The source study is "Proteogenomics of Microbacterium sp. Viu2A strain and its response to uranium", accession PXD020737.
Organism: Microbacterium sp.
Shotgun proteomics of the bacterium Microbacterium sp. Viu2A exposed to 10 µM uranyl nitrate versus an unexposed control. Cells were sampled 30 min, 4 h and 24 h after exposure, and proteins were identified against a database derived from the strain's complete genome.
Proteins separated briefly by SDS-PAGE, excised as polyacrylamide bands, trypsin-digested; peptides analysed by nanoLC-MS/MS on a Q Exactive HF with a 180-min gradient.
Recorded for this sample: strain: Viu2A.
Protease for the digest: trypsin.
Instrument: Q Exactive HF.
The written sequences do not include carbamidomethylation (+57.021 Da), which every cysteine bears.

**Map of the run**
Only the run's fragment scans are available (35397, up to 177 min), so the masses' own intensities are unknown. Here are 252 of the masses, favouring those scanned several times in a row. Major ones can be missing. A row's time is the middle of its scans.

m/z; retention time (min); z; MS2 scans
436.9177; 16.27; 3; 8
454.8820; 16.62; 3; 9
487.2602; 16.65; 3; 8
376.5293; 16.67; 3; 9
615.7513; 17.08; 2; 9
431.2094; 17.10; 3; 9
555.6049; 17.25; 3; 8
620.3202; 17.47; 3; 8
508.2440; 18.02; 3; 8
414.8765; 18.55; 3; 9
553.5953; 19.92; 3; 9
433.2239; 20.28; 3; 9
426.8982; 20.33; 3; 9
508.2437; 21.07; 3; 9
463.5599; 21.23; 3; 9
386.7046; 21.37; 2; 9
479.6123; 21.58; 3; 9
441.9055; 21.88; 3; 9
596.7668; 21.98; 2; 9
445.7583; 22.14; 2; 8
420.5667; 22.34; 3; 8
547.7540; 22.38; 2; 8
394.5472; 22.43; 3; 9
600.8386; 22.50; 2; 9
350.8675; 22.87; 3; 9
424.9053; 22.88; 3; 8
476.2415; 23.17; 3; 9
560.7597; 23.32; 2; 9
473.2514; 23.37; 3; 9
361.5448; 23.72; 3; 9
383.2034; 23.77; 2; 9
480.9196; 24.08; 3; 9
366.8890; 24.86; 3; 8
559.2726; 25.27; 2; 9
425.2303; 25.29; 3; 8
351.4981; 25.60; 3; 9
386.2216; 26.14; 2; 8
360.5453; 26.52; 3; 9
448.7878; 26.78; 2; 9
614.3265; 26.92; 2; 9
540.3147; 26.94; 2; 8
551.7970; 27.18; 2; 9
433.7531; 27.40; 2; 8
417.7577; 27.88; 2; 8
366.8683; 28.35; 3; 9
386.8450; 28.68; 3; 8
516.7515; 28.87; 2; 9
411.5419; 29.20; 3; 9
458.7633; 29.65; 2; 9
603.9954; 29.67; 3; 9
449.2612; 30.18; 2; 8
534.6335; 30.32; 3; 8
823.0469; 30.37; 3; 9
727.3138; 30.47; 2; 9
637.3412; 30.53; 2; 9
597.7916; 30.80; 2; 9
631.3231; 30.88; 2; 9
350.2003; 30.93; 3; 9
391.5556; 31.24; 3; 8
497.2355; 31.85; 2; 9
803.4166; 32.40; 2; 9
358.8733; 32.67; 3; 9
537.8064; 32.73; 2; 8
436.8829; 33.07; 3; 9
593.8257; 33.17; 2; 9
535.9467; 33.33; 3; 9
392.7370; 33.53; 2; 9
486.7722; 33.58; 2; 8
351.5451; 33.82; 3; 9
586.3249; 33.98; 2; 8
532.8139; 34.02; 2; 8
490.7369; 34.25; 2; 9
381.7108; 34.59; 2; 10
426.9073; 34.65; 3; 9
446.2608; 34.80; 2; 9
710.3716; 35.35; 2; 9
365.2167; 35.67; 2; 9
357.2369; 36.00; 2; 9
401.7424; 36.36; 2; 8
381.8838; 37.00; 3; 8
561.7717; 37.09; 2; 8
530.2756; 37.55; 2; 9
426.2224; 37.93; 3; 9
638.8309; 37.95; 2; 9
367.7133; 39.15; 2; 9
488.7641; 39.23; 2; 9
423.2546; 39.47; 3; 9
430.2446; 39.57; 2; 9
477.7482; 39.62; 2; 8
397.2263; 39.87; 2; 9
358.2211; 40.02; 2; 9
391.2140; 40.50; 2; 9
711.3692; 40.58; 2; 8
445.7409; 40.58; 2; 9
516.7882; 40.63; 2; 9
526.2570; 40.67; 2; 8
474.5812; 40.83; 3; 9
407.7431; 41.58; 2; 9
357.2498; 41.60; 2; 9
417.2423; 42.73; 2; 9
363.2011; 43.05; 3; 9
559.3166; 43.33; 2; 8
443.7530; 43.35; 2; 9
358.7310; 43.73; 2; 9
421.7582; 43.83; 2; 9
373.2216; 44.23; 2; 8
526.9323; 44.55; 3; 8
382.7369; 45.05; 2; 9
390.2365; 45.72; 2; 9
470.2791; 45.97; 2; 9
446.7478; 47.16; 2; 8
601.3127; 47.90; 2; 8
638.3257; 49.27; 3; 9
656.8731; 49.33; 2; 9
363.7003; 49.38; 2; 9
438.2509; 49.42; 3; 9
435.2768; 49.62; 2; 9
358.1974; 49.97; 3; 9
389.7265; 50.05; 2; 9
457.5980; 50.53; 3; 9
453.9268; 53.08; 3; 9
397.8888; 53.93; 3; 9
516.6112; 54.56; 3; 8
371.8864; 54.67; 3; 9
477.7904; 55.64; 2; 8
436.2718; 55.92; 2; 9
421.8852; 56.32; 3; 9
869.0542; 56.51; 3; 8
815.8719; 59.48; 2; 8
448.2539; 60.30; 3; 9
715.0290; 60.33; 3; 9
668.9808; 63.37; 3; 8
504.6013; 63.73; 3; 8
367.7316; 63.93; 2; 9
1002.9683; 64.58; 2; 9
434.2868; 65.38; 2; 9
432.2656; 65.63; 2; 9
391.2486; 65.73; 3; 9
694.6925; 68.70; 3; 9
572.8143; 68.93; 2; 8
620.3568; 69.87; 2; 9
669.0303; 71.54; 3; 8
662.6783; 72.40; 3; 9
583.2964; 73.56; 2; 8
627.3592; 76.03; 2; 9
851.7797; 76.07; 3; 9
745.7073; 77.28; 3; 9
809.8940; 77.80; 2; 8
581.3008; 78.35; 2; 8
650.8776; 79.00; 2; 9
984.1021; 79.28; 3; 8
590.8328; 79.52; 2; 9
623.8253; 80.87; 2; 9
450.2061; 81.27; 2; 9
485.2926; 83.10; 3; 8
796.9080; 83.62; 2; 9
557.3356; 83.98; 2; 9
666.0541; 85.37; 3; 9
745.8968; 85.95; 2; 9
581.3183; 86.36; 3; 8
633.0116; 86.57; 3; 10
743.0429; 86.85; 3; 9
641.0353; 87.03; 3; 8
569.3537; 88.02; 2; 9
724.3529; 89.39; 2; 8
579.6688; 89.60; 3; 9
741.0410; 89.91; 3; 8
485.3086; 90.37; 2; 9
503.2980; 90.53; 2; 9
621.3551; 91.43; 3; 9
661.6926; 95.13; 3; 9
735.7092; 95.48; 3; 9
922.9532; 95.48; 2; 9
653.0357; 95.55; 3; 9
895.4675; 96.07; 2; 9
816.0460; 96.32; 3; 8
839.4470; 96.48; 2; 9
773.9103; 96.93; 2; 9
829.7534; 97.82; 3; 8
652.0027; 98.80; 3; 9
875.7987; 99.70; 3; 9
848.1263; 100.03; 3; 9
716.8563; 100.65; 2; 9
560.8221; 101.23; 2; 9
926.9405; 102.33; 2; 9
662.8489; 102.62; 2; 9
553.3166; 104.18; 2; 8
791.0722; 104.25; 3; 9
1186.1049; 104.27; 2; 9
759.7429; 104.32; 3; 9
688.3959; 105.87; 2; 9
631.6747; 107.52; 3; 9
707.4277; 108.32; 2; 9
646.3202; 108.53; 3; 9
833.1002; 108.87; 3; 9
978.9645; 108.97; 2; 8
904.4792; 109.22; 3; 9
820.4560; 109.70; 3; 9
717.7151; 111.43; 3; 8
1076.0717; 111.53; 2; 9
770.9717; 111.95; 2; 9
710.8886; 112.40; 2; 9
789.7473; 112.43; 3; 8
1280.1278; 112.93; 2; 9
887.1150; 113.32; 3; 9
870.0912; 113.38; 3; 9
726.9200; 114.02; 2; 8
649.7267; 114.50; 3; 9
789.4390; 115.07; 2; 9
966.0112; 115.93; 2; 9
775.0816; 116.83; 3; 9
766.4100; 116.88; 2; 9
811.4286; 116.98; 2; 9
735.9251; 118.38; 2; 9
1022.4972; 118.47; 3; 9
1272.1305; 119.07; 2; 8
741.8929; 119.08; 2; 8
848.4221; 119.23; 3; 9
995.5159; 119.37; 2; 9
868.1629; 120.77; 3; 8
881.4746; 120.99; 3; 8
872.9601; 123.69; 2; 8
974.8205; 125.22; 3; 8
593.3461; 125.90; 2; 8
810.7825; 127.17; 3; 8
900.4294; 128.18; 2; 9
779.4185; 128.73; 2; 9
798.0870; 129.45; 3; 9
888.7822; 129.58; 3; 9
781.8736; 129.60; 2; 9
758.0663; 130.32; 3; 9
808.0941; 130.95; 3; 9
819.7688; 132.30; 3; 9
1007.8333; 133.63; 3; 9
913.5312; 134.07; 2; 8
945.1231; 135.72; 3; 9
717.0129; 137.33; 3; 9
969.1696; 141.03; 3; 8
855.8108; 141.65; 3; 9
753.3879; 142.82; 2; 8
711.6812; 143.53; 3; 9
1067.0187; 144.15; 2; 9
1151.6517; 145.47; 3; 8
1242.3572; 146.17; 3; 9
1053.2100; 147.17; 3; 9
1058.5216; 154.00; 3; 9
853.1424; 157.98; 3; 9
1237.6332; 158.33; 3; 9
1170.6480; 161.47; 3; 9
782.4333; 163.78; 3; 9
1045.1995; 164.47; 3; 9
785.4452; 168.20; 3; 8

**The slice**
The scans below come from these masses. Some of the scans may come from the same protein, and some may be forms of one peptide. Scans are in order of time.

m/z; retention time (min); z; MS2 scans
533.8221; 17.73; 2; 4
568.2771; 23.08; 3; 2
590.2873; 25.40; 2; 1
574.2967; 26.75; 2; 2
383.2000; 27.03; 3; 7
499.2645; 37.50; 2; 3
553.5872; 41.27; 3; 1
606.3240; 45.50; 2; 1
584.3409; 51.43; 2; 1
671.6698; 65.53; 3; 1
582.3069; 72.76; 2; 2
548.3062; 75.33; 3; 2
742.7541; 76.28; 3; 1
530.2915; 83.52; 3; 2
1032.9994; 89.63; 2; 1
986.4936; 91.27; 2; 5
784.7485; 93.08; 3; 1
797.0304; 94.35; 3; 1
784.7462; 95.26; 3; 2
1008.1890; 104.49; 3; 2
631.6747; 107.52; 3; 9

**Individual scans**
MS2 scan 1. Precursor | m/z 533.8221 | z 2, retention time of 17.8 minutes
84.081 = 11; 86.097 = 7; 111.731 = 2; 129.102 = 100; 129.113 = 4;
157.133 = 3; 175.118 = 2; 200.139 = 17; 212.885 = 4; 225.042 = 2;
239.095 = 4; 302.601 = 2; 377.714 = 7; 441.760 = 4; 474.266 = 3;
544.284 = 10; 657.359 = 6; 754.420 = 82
Proposed peptides:
- LAKPLGTNPR: 99%
Source protein: Arginine--tRNA ligase (argS, A0AAD3X4N5, Microbacterium maritypicum)
What each peak is: y7 = 754.420, internal AK = 200.139, immonium K-NH3 = 84.081, y5 = 544.284, y7++ = 377.714, immonium L/I = 86.097, y6 = 657.359, y8++ = 441.760, immonium R = 129.113, a2 = 157.133, y1 = 175.118

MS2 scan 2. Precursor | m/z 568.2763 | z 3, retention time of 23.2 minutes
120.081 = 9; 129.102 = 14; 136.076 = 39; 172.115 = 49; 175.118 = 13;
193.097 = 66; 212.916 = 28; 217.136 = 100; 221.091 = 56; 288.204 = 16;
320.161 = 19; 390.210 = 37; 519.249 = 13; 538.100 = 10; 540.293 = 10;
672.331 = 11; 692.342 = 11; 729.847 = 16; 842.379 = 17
Proposed peptides:
- GYVLDQGKDAHEGTGR: 90%
Source protein: ABC transporter ATP-binding protein (F6W70_14180, A0AAD3X1I4, Microbacterium maritypicum)
What each peak is: a2 = 193.097, b2 = 221.091, immonium Y = 136.076, y4 = 390.210, b3 = 320.161, y8 = 842.379, y5 = 519.249, y1 = 175.118, y13++ = 692.342

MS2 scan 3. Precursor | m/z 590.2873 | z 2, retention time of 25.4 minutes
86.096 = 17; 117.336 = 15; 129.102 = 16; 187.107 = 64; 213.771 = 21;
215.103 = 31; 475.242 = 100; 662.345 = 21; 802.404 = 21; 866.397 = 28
Proposed peptides:
- DVVGM(ox)AQTGTGK: 90%
Source protein: ATP-dependent RNA helicase DeaD (deaD, A0AAD4A0C5, Microbacterium maritypicum)
What each peak is: a2 = 187.107, b2 = 215.103, y9 = 866.397, y9-CH4SO = 802.404, y7 = 662.345, y1-H2O = 129.102

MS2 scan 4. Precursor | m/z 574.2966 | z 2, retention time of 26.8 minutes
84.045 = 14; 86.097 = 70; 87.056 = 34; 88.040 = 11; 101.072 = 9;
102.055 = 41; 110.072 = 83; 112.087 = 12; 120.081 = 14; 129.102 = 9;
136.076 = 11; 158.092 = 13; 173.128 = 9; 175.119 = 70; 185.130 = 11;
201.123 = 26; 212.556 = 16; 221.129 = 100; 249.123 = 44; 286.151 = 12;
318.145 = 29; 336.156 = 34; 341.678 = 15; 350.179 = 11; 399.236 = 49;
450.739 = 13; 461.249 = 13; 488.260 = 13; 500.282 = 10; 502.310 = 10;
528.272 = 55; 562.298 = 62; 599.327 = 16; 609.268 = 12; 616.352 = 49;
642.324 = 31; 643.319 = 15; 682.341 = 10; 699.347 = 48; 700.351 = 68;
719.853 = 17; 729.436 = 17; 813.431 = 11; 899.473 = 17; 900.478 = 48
Proposed peptides:
- TFSIHTSGAAR: 99%
Source protein: Glucose-6-phosphate isomerase (pgi, A0A4Y4BCR0, Microbacterium maritypicum)
What each peak is: a2 = 221.129, immonium H = 110.072, immonium L/I = 86.097, y1 = 175.119, y6 = 562.298, y7 = 699.347, b2 = 249.123, b3 = 336.156, b3-H2O = 318.145, internal SI = 201.123, y9 = 899.473, immonium F = 120.081, y5 = 461.249, y1-NH3 = 158.092, immonium R-NH3 = 112.087, y7++ = 350.179, internal SI-CO = 173.128

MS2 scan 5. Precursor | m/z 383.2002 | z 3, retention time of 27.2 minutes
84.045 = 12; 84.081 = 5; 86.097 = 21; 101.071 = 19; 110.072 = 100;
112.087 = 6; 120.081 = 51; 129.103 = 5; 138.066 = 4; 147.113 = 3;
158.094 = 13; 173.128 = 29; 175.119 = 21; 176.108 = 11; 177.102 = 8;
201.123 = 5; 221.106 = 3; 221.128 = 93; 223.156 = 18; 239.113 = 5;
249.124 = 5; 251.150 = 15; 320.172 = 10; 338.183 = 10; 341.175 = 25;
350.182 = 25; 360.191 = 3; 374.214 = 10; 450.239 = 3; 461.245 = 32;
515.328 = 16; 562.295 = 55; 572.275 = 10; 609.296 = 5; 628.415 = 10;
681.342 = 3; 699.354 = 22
The same neutral mass as scan 4, in a different charge state and at about the same time. Recurring here: scan 4's b2, y1, y5, y6, y7 and y7++.
Proposed peptides:
- TFSIHTSGAAR: 99%
Source protein: Glucose-6-phosphate isomerase (pgi, A0A4Y4BCR0, Microbacterium maritypicum)
What each peak is: immonium H = 110.072, a2 = 221.128, y6 = 562.295, immonium F = 120.081, y5 = 461.245, internal SI-CO = 173.128, y7++ = 350.182, y7-H2O++ = 341.175, y7 = 699.354, y1 = 175.119, immonium L/I = 86.097, internal IH-CO = 223.156, internal IH = 251.150, y1-NH3 = 158.094, y4 = 374.214, internal SIH-H2O = 320.172, internal SIH = 338.183, immonium R-NH3 = 112.087, internal HT = 239.113, internal SI = 201.123, b2 = 249.124, y9++ = 450.239, y7-H2O = 681.342

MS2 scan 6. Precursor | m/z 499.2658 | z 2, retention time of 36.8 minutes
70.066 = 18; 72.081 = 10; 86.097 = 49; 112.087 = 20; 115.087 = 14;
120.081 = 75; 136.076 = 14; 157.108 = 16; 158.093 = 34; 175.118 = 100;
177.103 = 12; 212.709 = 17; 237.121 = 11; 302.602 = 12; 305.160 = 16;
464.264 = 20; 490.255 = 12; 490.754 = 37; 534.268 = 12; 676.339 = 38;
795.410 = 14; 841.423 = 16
Proposed peptides:
- RTFEAAFR: 99%
Source protein: Glucose-6-phosphate isomerase (pgi, A0A4Y4BCR0, Microbacterium maritypicum)
What each peak is: y1 = 175.118, immonium F = 120.081, b6 = 676.339, precursor-NH3++ = 490.754, y1-NH3 = 158.093, immonium R-NH3 = 112.087, y4 = 464.264, y7 = 841.423, y2-NH3 = 305.160, y1-H2O = 157.108, precursor-H2O++ = 490.255, b4 = 534.268

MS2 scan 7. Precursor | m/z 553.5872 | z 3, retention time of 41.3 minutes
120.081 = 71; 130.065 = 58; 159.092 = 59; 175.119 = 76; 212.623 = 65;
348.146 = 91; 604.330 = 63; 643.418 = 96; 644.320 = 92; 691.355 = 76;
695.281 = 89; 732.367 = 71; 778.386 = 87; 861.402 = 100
Proposed peptides:
- NRDHGDWSSNIAMR: 90%
Source protein: Arginine--tRNA ligase (argS, A0AAD3X4N5, Microbacterium maritypicum)
What each peak is: b6++ = 348.146, b6 = 695.281, y7 = 778.386, y1 = 175.119, y6 = 691.355, y5 = 604.330, immonium W = 159.092

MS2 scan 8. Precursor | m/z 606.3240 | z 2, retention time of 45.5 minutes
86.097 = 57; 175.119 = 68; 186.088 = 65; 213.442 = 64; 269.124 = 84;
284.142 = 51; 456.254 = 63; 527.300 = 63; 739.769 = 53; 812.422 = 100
Proposed peptides:
- GQTLGIDAPPSR: 90%
Source protein: APC family permease (PWF71_13450, A0AAJ5V9Y1, Microbacterium maritypicum)
What each peak is: y8 = 812.422, b3-H2O = 269.124, y1 = 175.119, b2 = 186.088, y5 = 527.300, y4 = 456.254, immonium L/I = 86.097

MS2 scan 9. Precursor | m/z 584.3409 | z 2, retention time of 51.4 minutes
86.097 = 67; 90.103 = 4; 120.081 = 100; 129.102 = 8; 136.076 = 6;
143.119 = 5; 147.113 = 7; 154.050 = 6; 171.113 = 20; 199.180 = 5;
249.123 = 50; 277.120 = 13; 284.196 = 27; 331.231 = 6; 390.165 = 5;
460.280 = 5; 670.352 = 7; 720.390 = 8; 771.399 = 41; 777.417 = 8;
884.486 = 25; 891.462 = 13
Proposed peptides:
- LGLITDGTHIK: 99%
Source protein: Glucose-6-phosphate isomerase (pgi, A0A4Y4BCR0, Microbacterium maritypicum)
What each peak is: immonium L/I = 86.097, y7 = 771.399, b3 = 284.196, y8 = 884.486, b2 = 171.113, y1-H2O = 129.102, y6 = 670.352, y1 = 147.113, a2 = 143.119
Likely also present: FENGPYELAK (2+, m/z 584.29): b2 = 277.120, y4 = 460.280, y6 = 720.390, y7 = 777.417, y8 = 891.462

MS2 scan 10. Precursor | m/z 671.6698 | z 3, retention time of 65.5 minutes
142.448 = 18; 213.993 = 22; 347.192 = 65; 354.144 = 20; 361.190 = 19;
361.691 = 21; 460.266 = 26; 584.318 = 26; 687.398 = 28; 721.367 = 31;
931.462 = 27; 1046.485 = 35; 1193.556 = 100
Proposed peptides:
- LREQGHVFDDEGAVWVR: 90%
Source protein: Arginine--tRNA ligase (argS, A0AAD3X4N5, Microbacterium maritypicum)
What each peak is: y10 = 1193.556, y9 = 1046.485, b6 = 721.367, y6 = 687.398, y8 = 931.462, y3 = 460.266, b5 = 584.318, b6++ = 361.190

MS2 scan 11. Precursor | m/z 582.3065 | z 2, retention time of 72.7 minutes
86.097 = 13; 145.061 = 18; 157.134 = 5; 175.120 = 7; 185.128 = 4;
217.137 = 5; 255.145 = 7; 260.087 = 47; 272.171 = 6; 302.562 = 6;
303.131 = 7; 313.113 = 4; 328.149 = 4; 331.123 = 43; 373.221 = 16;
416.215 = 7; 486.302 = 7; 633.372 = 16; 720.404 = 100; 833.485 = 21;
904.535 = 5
Proposed peptides:
- SGDAISFITPR: 99%
Source protein: ATP-dependent RNA helicase DeaD (deaD, A0AAD4A0C5, Microbacterium maritypicum)
What each peak is: y6 = 720.404, b3 = 260.087, b4 = 331.123, y7 = 833.485, b2 = 145.061, y3 = 373.221, y5 = 633.372, immonium L/I = 86.097, y1 = 175.120, y2-NH3 = 255.145, y4 = 486.302, a4 = 303.131, y2 = 272.171, internal AI-CO = 157.134, y8 = 904.535, internal AI = 185.128, b4-H2O = 313.113

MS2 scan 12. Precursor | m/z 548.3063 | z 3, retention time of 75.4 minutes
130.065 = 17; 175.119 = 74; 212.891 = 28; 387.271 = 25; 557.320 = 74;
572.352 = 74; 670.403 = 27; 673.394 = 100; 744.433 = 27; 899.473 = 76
Proposed peptides:
- TRLWLNDATGQVLR: 99%
Source protein: Arginine--tRNA ligase (argS, A0AAD3X4N5, Microbacterium maritypicum)
What each peak is: y6 = 673.394, b7 = 899.473, b4 = 557.320, y5 = 572.352, y1 = 175.119, y7 = 744.433, b5 = 670.403, y3 = 387.271

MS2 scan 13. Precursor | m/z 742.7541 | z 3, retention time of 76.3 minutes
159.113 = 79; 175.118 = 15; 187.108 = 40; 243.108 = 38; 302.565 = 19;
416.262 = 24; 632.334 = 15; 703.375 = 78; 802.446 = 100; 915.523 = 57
Proposed peptides:
- SVNQLKDGKLDILVATDVAAR: 90%
Source protein: ATP-dependent RNA helicase DeaD (deaD, A0AAD4A0C5, Microbacterium maritypicum)
What each peak is: y8 = 802.446, a2 = 159.113, y7 = 703.375, y9 = 915.523, b2 = 187.108, internal NQ = 243.108, y4 = 416.262, y1 = 175.118, y6 = 632.334

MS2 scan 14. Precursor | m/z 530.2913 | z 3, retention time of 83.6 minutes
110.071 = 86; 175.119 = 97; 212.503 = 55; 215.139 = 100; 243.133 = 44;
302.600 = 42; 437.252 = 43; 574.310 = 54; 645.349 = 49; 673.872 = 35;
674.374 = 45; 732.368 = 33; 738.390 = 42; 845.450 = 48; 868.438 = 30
Proposed peptides:
- IEAFRDIVAHYVR: 99%
Source protein: ATP-dependent RNA helicase DeaD (deaD, A0AAD4A0C5, Microbacterium maritypicum)
What each peak is: a2 = 215.139, y1 = 175.119, immonium H = 110.071, y4 = 574.310, y5 = 645.349, b7 = 845.450, y11++ isotope = 674.374, b2 = 243.133, y3 = 437.252, y12++ = 738.390, y11++ = 673.872, b6 = 732.368

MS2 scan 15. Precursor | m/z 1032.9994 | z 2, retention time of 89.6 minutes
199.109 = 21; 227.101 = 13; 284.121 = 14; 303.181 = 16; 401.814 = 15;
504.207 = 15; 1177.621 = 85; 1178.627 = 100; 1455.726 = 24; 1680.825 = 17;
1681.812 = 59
Proposed peptides:
- GEPTPEGGYPGEYITTLAGR: 60%
- anything else: 40%
Source protein: Arginine--tRNA ligase (argS, A0AAD3X4N5, Microbacterium maritypicum), if the peptide is right
What each peak is: y11 isotope = 1178.627, y11 = 1177.621, y16 = 1680.825, y3 = 303.181, internal PEGGY = 504.207, b3 = 284.121

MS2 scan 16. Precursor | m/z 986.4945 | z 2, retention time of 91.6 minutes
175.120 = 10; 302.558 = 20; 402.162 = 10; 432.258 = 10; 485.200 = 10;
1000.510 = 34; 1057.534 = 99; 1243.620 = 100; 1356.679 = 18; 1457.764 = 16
Proposed peptides:
- ITGGDATLWGPAAEAEASVR: 90%
Source protein: Glucose-6-phosphate isomerase (pgi, A0A4Y4BCR0, Microbacterium maritypicum)
What each peak is: y12 = 1243.620, y11 = 1057.534, y10 = 1000.510, y14 = 1457.764, y4 = 432.258, y1 = 175.120

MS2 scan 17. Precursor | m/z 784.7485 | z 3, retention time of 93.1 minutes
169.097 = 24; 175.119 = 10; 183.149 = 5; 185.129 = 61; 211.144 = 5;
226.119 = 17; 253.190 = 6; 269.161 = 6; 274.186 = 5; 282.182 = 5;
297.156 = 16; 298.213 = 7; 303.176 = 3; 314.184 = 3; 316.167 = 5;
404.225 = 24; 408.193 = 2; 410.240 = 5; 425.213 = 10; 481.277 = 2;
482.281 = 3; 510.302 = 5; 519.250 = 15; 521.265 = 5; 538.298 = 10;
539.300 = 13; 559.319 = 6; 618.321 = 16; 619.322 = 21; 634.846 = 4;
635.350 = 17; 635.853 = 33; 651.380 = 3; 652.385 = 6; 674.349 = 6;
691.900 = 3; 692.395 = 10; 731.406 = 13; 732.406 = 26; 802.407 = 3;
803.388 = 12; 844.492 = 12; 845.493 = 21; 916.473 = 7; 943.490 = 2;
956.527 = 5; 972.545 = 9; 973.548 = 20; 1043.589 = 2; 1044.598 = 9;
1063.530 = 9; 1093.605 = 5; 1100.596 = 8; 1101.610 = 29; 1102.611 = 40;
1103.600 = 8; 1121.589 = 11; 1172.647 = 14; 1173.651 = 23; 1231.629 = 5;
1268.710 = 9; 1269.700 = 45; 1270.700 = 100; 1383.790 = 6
Proposed peptides:
- GLLDARPEPTAPAFIEN(deam)GVEVR: 90%
Source protein: Glucose-6-phosphate isomerase (pgi, A0A4Y4BCR0, Microbacterium maritypicum)
What each peak is: y7 = 803.388, b11 = 1121.589, y1 = 175.119, y9 = 1063.530, y8 = 916.473, y6 = 674.349, y5 = 559.319, y11 = 1231.629, y2 = 274.186

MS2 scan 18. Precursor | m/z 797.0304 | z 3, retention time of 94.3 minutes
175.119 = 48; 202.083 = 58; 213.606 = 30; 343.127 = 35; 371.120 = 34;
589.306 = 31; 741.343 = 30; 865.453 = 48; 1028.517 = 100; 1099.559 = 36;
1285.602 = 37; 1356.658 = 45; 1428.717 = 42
Proposed peptides:
- SNGEYTYFAADAAYYLNKGDR: 90%
Source protein: Arginine--tRNA ligase (argS, A0AAD3X4N5, Microbacterium maritypicum)
What each peak is: y8 = 1028.517, b2 = 202.083, y1 = 175.119, y7 = 865.453, y12 = 1356.658, y9 = 1099.559, b4-NH3 = 371.120, y5 = 589.306

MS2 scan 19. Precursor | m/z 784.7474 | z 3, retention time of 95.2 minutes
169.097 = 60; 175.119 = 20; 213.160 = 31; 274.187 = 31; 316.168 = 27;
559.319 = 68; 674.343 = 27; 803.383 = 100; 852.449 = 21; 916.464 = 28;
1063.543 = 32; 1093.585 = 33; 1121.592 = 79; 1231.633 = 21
Same precursor as scan 17, but 2 min later. The peaks in common include that scan's y1, y2, y5, y6, y7, y8, y9 and y11.
Proposed peptides:
- GLLDARPEPTAPAFIEN(deam)GVEVR: 90%
Source protein: Glucose-6-phosphate isomerase (pgi, A0A4Y4BCR0, Microbacterium maritypicum)
What each peak is: y7 = 803.383, b11 = 1121.592, y5 = 559.319, internal AP = 169.097, y9 = 1063.543, y2 = 274.187, y8 = 916.464, y6 = 674.343, y11 = 1231.633, b8 = 852.449, y1 = 175.119

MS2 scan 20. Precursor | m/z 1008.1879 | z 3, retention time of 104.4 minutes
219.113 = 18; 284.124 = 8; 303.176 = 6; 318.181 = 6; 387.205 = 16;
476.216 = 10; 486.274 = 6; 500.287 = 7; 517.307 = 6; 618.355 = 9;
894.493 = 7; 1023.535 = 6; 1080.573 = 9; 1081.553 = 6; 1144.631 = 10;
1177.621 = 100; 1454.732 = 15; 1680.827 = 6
Proposed peptides:
- FAVSVLAAAKGEPTPEGGYPGEYITTLAGR: 90%
Source protein: Arginine--tRNA ligase (argS, A0AAD3X4N5, Microbacterium maritypicum)
What each peak is: y11 = 1177.621, b2 = 219.113, b4-H2O = 387.205, y14 = 1454.732, b12 = 1144.631, y10 = 1080.573, y6 = 618.355, internal GEP = 284.124, y5-NH3 = 500.287, y8 = 894.493, y3 = 303.176, b5-H2O = 486.274, y5 = 517.307, y16 = 1680.827, y9 = 1023.535, b3 = 318.181

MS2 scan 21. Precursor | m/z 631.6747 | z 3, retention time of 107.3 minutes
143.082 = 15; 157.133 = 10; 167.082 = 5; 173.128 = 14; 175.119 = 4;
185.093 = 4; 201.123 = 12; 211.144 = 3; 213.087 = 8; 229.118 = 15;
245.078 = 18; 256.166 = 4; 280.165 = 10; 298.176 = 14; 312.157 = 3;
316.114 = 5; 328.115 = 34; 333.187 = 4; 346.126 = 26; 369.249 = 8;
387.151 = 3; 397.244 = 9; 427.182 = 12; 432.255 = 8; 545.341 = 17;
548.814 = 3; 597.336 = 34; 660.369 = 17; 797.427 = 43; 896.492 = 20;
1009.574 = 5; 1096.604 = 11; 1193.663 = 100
Proposed peptides:
- AAIDETVPSLVHDLVASR: 99%
Source protein: Glucose-6-phosphate isomerase (pgi, A0A4Y4BCR0, Microbacterium maritypicum)
What each peak is: y11 = 1193.663, y7 = 797.427, internal DET-H2O = 328.115, y11++ = 597.336, internal DET = 346.126, y8 = 896.492, internal DE = 245.078, y6 = 660.369, y5 = 545.341, b2 = 143.082, internal ID = 229.118, internal TVP = 298.176, internal TV-CO = 173.128, internal TV = 201.123, internal TVP-H2O = 280.165, internal VPSL = 397.244, y4 = 432.255, y9 = 1009.574, internal PS-H2O = 167.082, internal PS = 185.093, y3 = 333.187, b3 = 256.166, y1 = 175.119, y10++ = 548.814

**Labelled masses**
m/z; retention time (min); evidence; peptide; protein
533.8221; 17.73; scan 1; LAKPLGTNPR; argS
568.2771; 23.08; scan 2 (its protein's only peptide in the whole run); GYVLDQGKDAHEGTGR; ABC transporter ATP-binding protein (A0AAD3X1I4) (rests on one peptide)
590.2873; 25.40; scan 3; DVVGM(ox)AQTGTGK; deaD
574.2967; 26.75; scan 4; TFSIHTSGAAR; pgi
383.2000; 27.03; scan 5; TFSIHTSGAAR; pgi
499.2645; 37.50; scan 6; RTFEAAFR; pgi
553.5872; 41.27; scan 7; NRDHGDWSSNIAMR; argS
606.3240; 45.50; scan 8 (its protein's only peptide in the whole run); GQTLGIDAPPSR; APC family permease (A0AAJ5V9Y1) (rests on one peptide)
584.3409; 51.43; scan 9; LGLITDGTHIK; pgi
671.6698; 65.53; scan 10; LREQGHVFDDEGAVWVR; argS
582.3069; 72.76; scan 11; SGDAISFITPR; deaD
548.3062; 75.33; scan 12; TRLWLNDATGQVLR; argS
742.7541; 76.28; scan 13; SVNQLKDGKLDILVATDVAAR; deaD
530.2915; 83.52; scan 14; IEAFRDIVAHYVR; deaD
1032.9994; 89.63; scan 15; GEPTPEGGYPGEYITTLAGR (uncertain); argS, if the peptide is right
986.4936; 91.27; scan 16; ITGGDATLWGPAAEAEASVR; pgi
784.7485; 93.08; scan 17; GLLDARPEPTAPAFIEN(deam)GVEVR; pgi
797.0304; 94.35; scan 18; SNGEYTYFAADAAYYLNKGDR; argS
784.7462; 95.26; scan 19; GLLDARPEPTAPAFIEN(deam)GVEVR; pgi
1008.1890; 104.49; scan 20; FAVSVLAAAKGEPTPEGGYPGEYITTLAGR; argS
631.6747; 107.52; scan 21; AAIDETVPSLVHDLVASR; pgi

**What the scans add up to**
- Scans 1, 7, 10, 12, 18 and 20: 6 peptides of Arginine--tRNA ligase (argS, A0AAD3X4N5, Microbacterium maritypicum). These scans cover residues 41-64, 179-208, 278-294, 309-329 and 527-540 of its 554 residues. Scan 15 may belong here too.
- Scans 3, 11, 13 and 14: 4 peptides of ATP-dependent RNA helicase DeaD (deaD, A0AAD4A0C5, Microbacterium maritypicum). These scans cover residues 52-63, 294-314, 349-359 and 408-420 of its 608 residues.
- Scans 4, 5, 6, 9, 16, 17, 19 and 21: 6 peptides of Glucose-6-phosphate isomerase (pgi, A0A4Y4BCR0, Microbacterium maritypicum). These scans cover residues 2-50, 146-153, 253-263 and 368-389 of its 535 residues.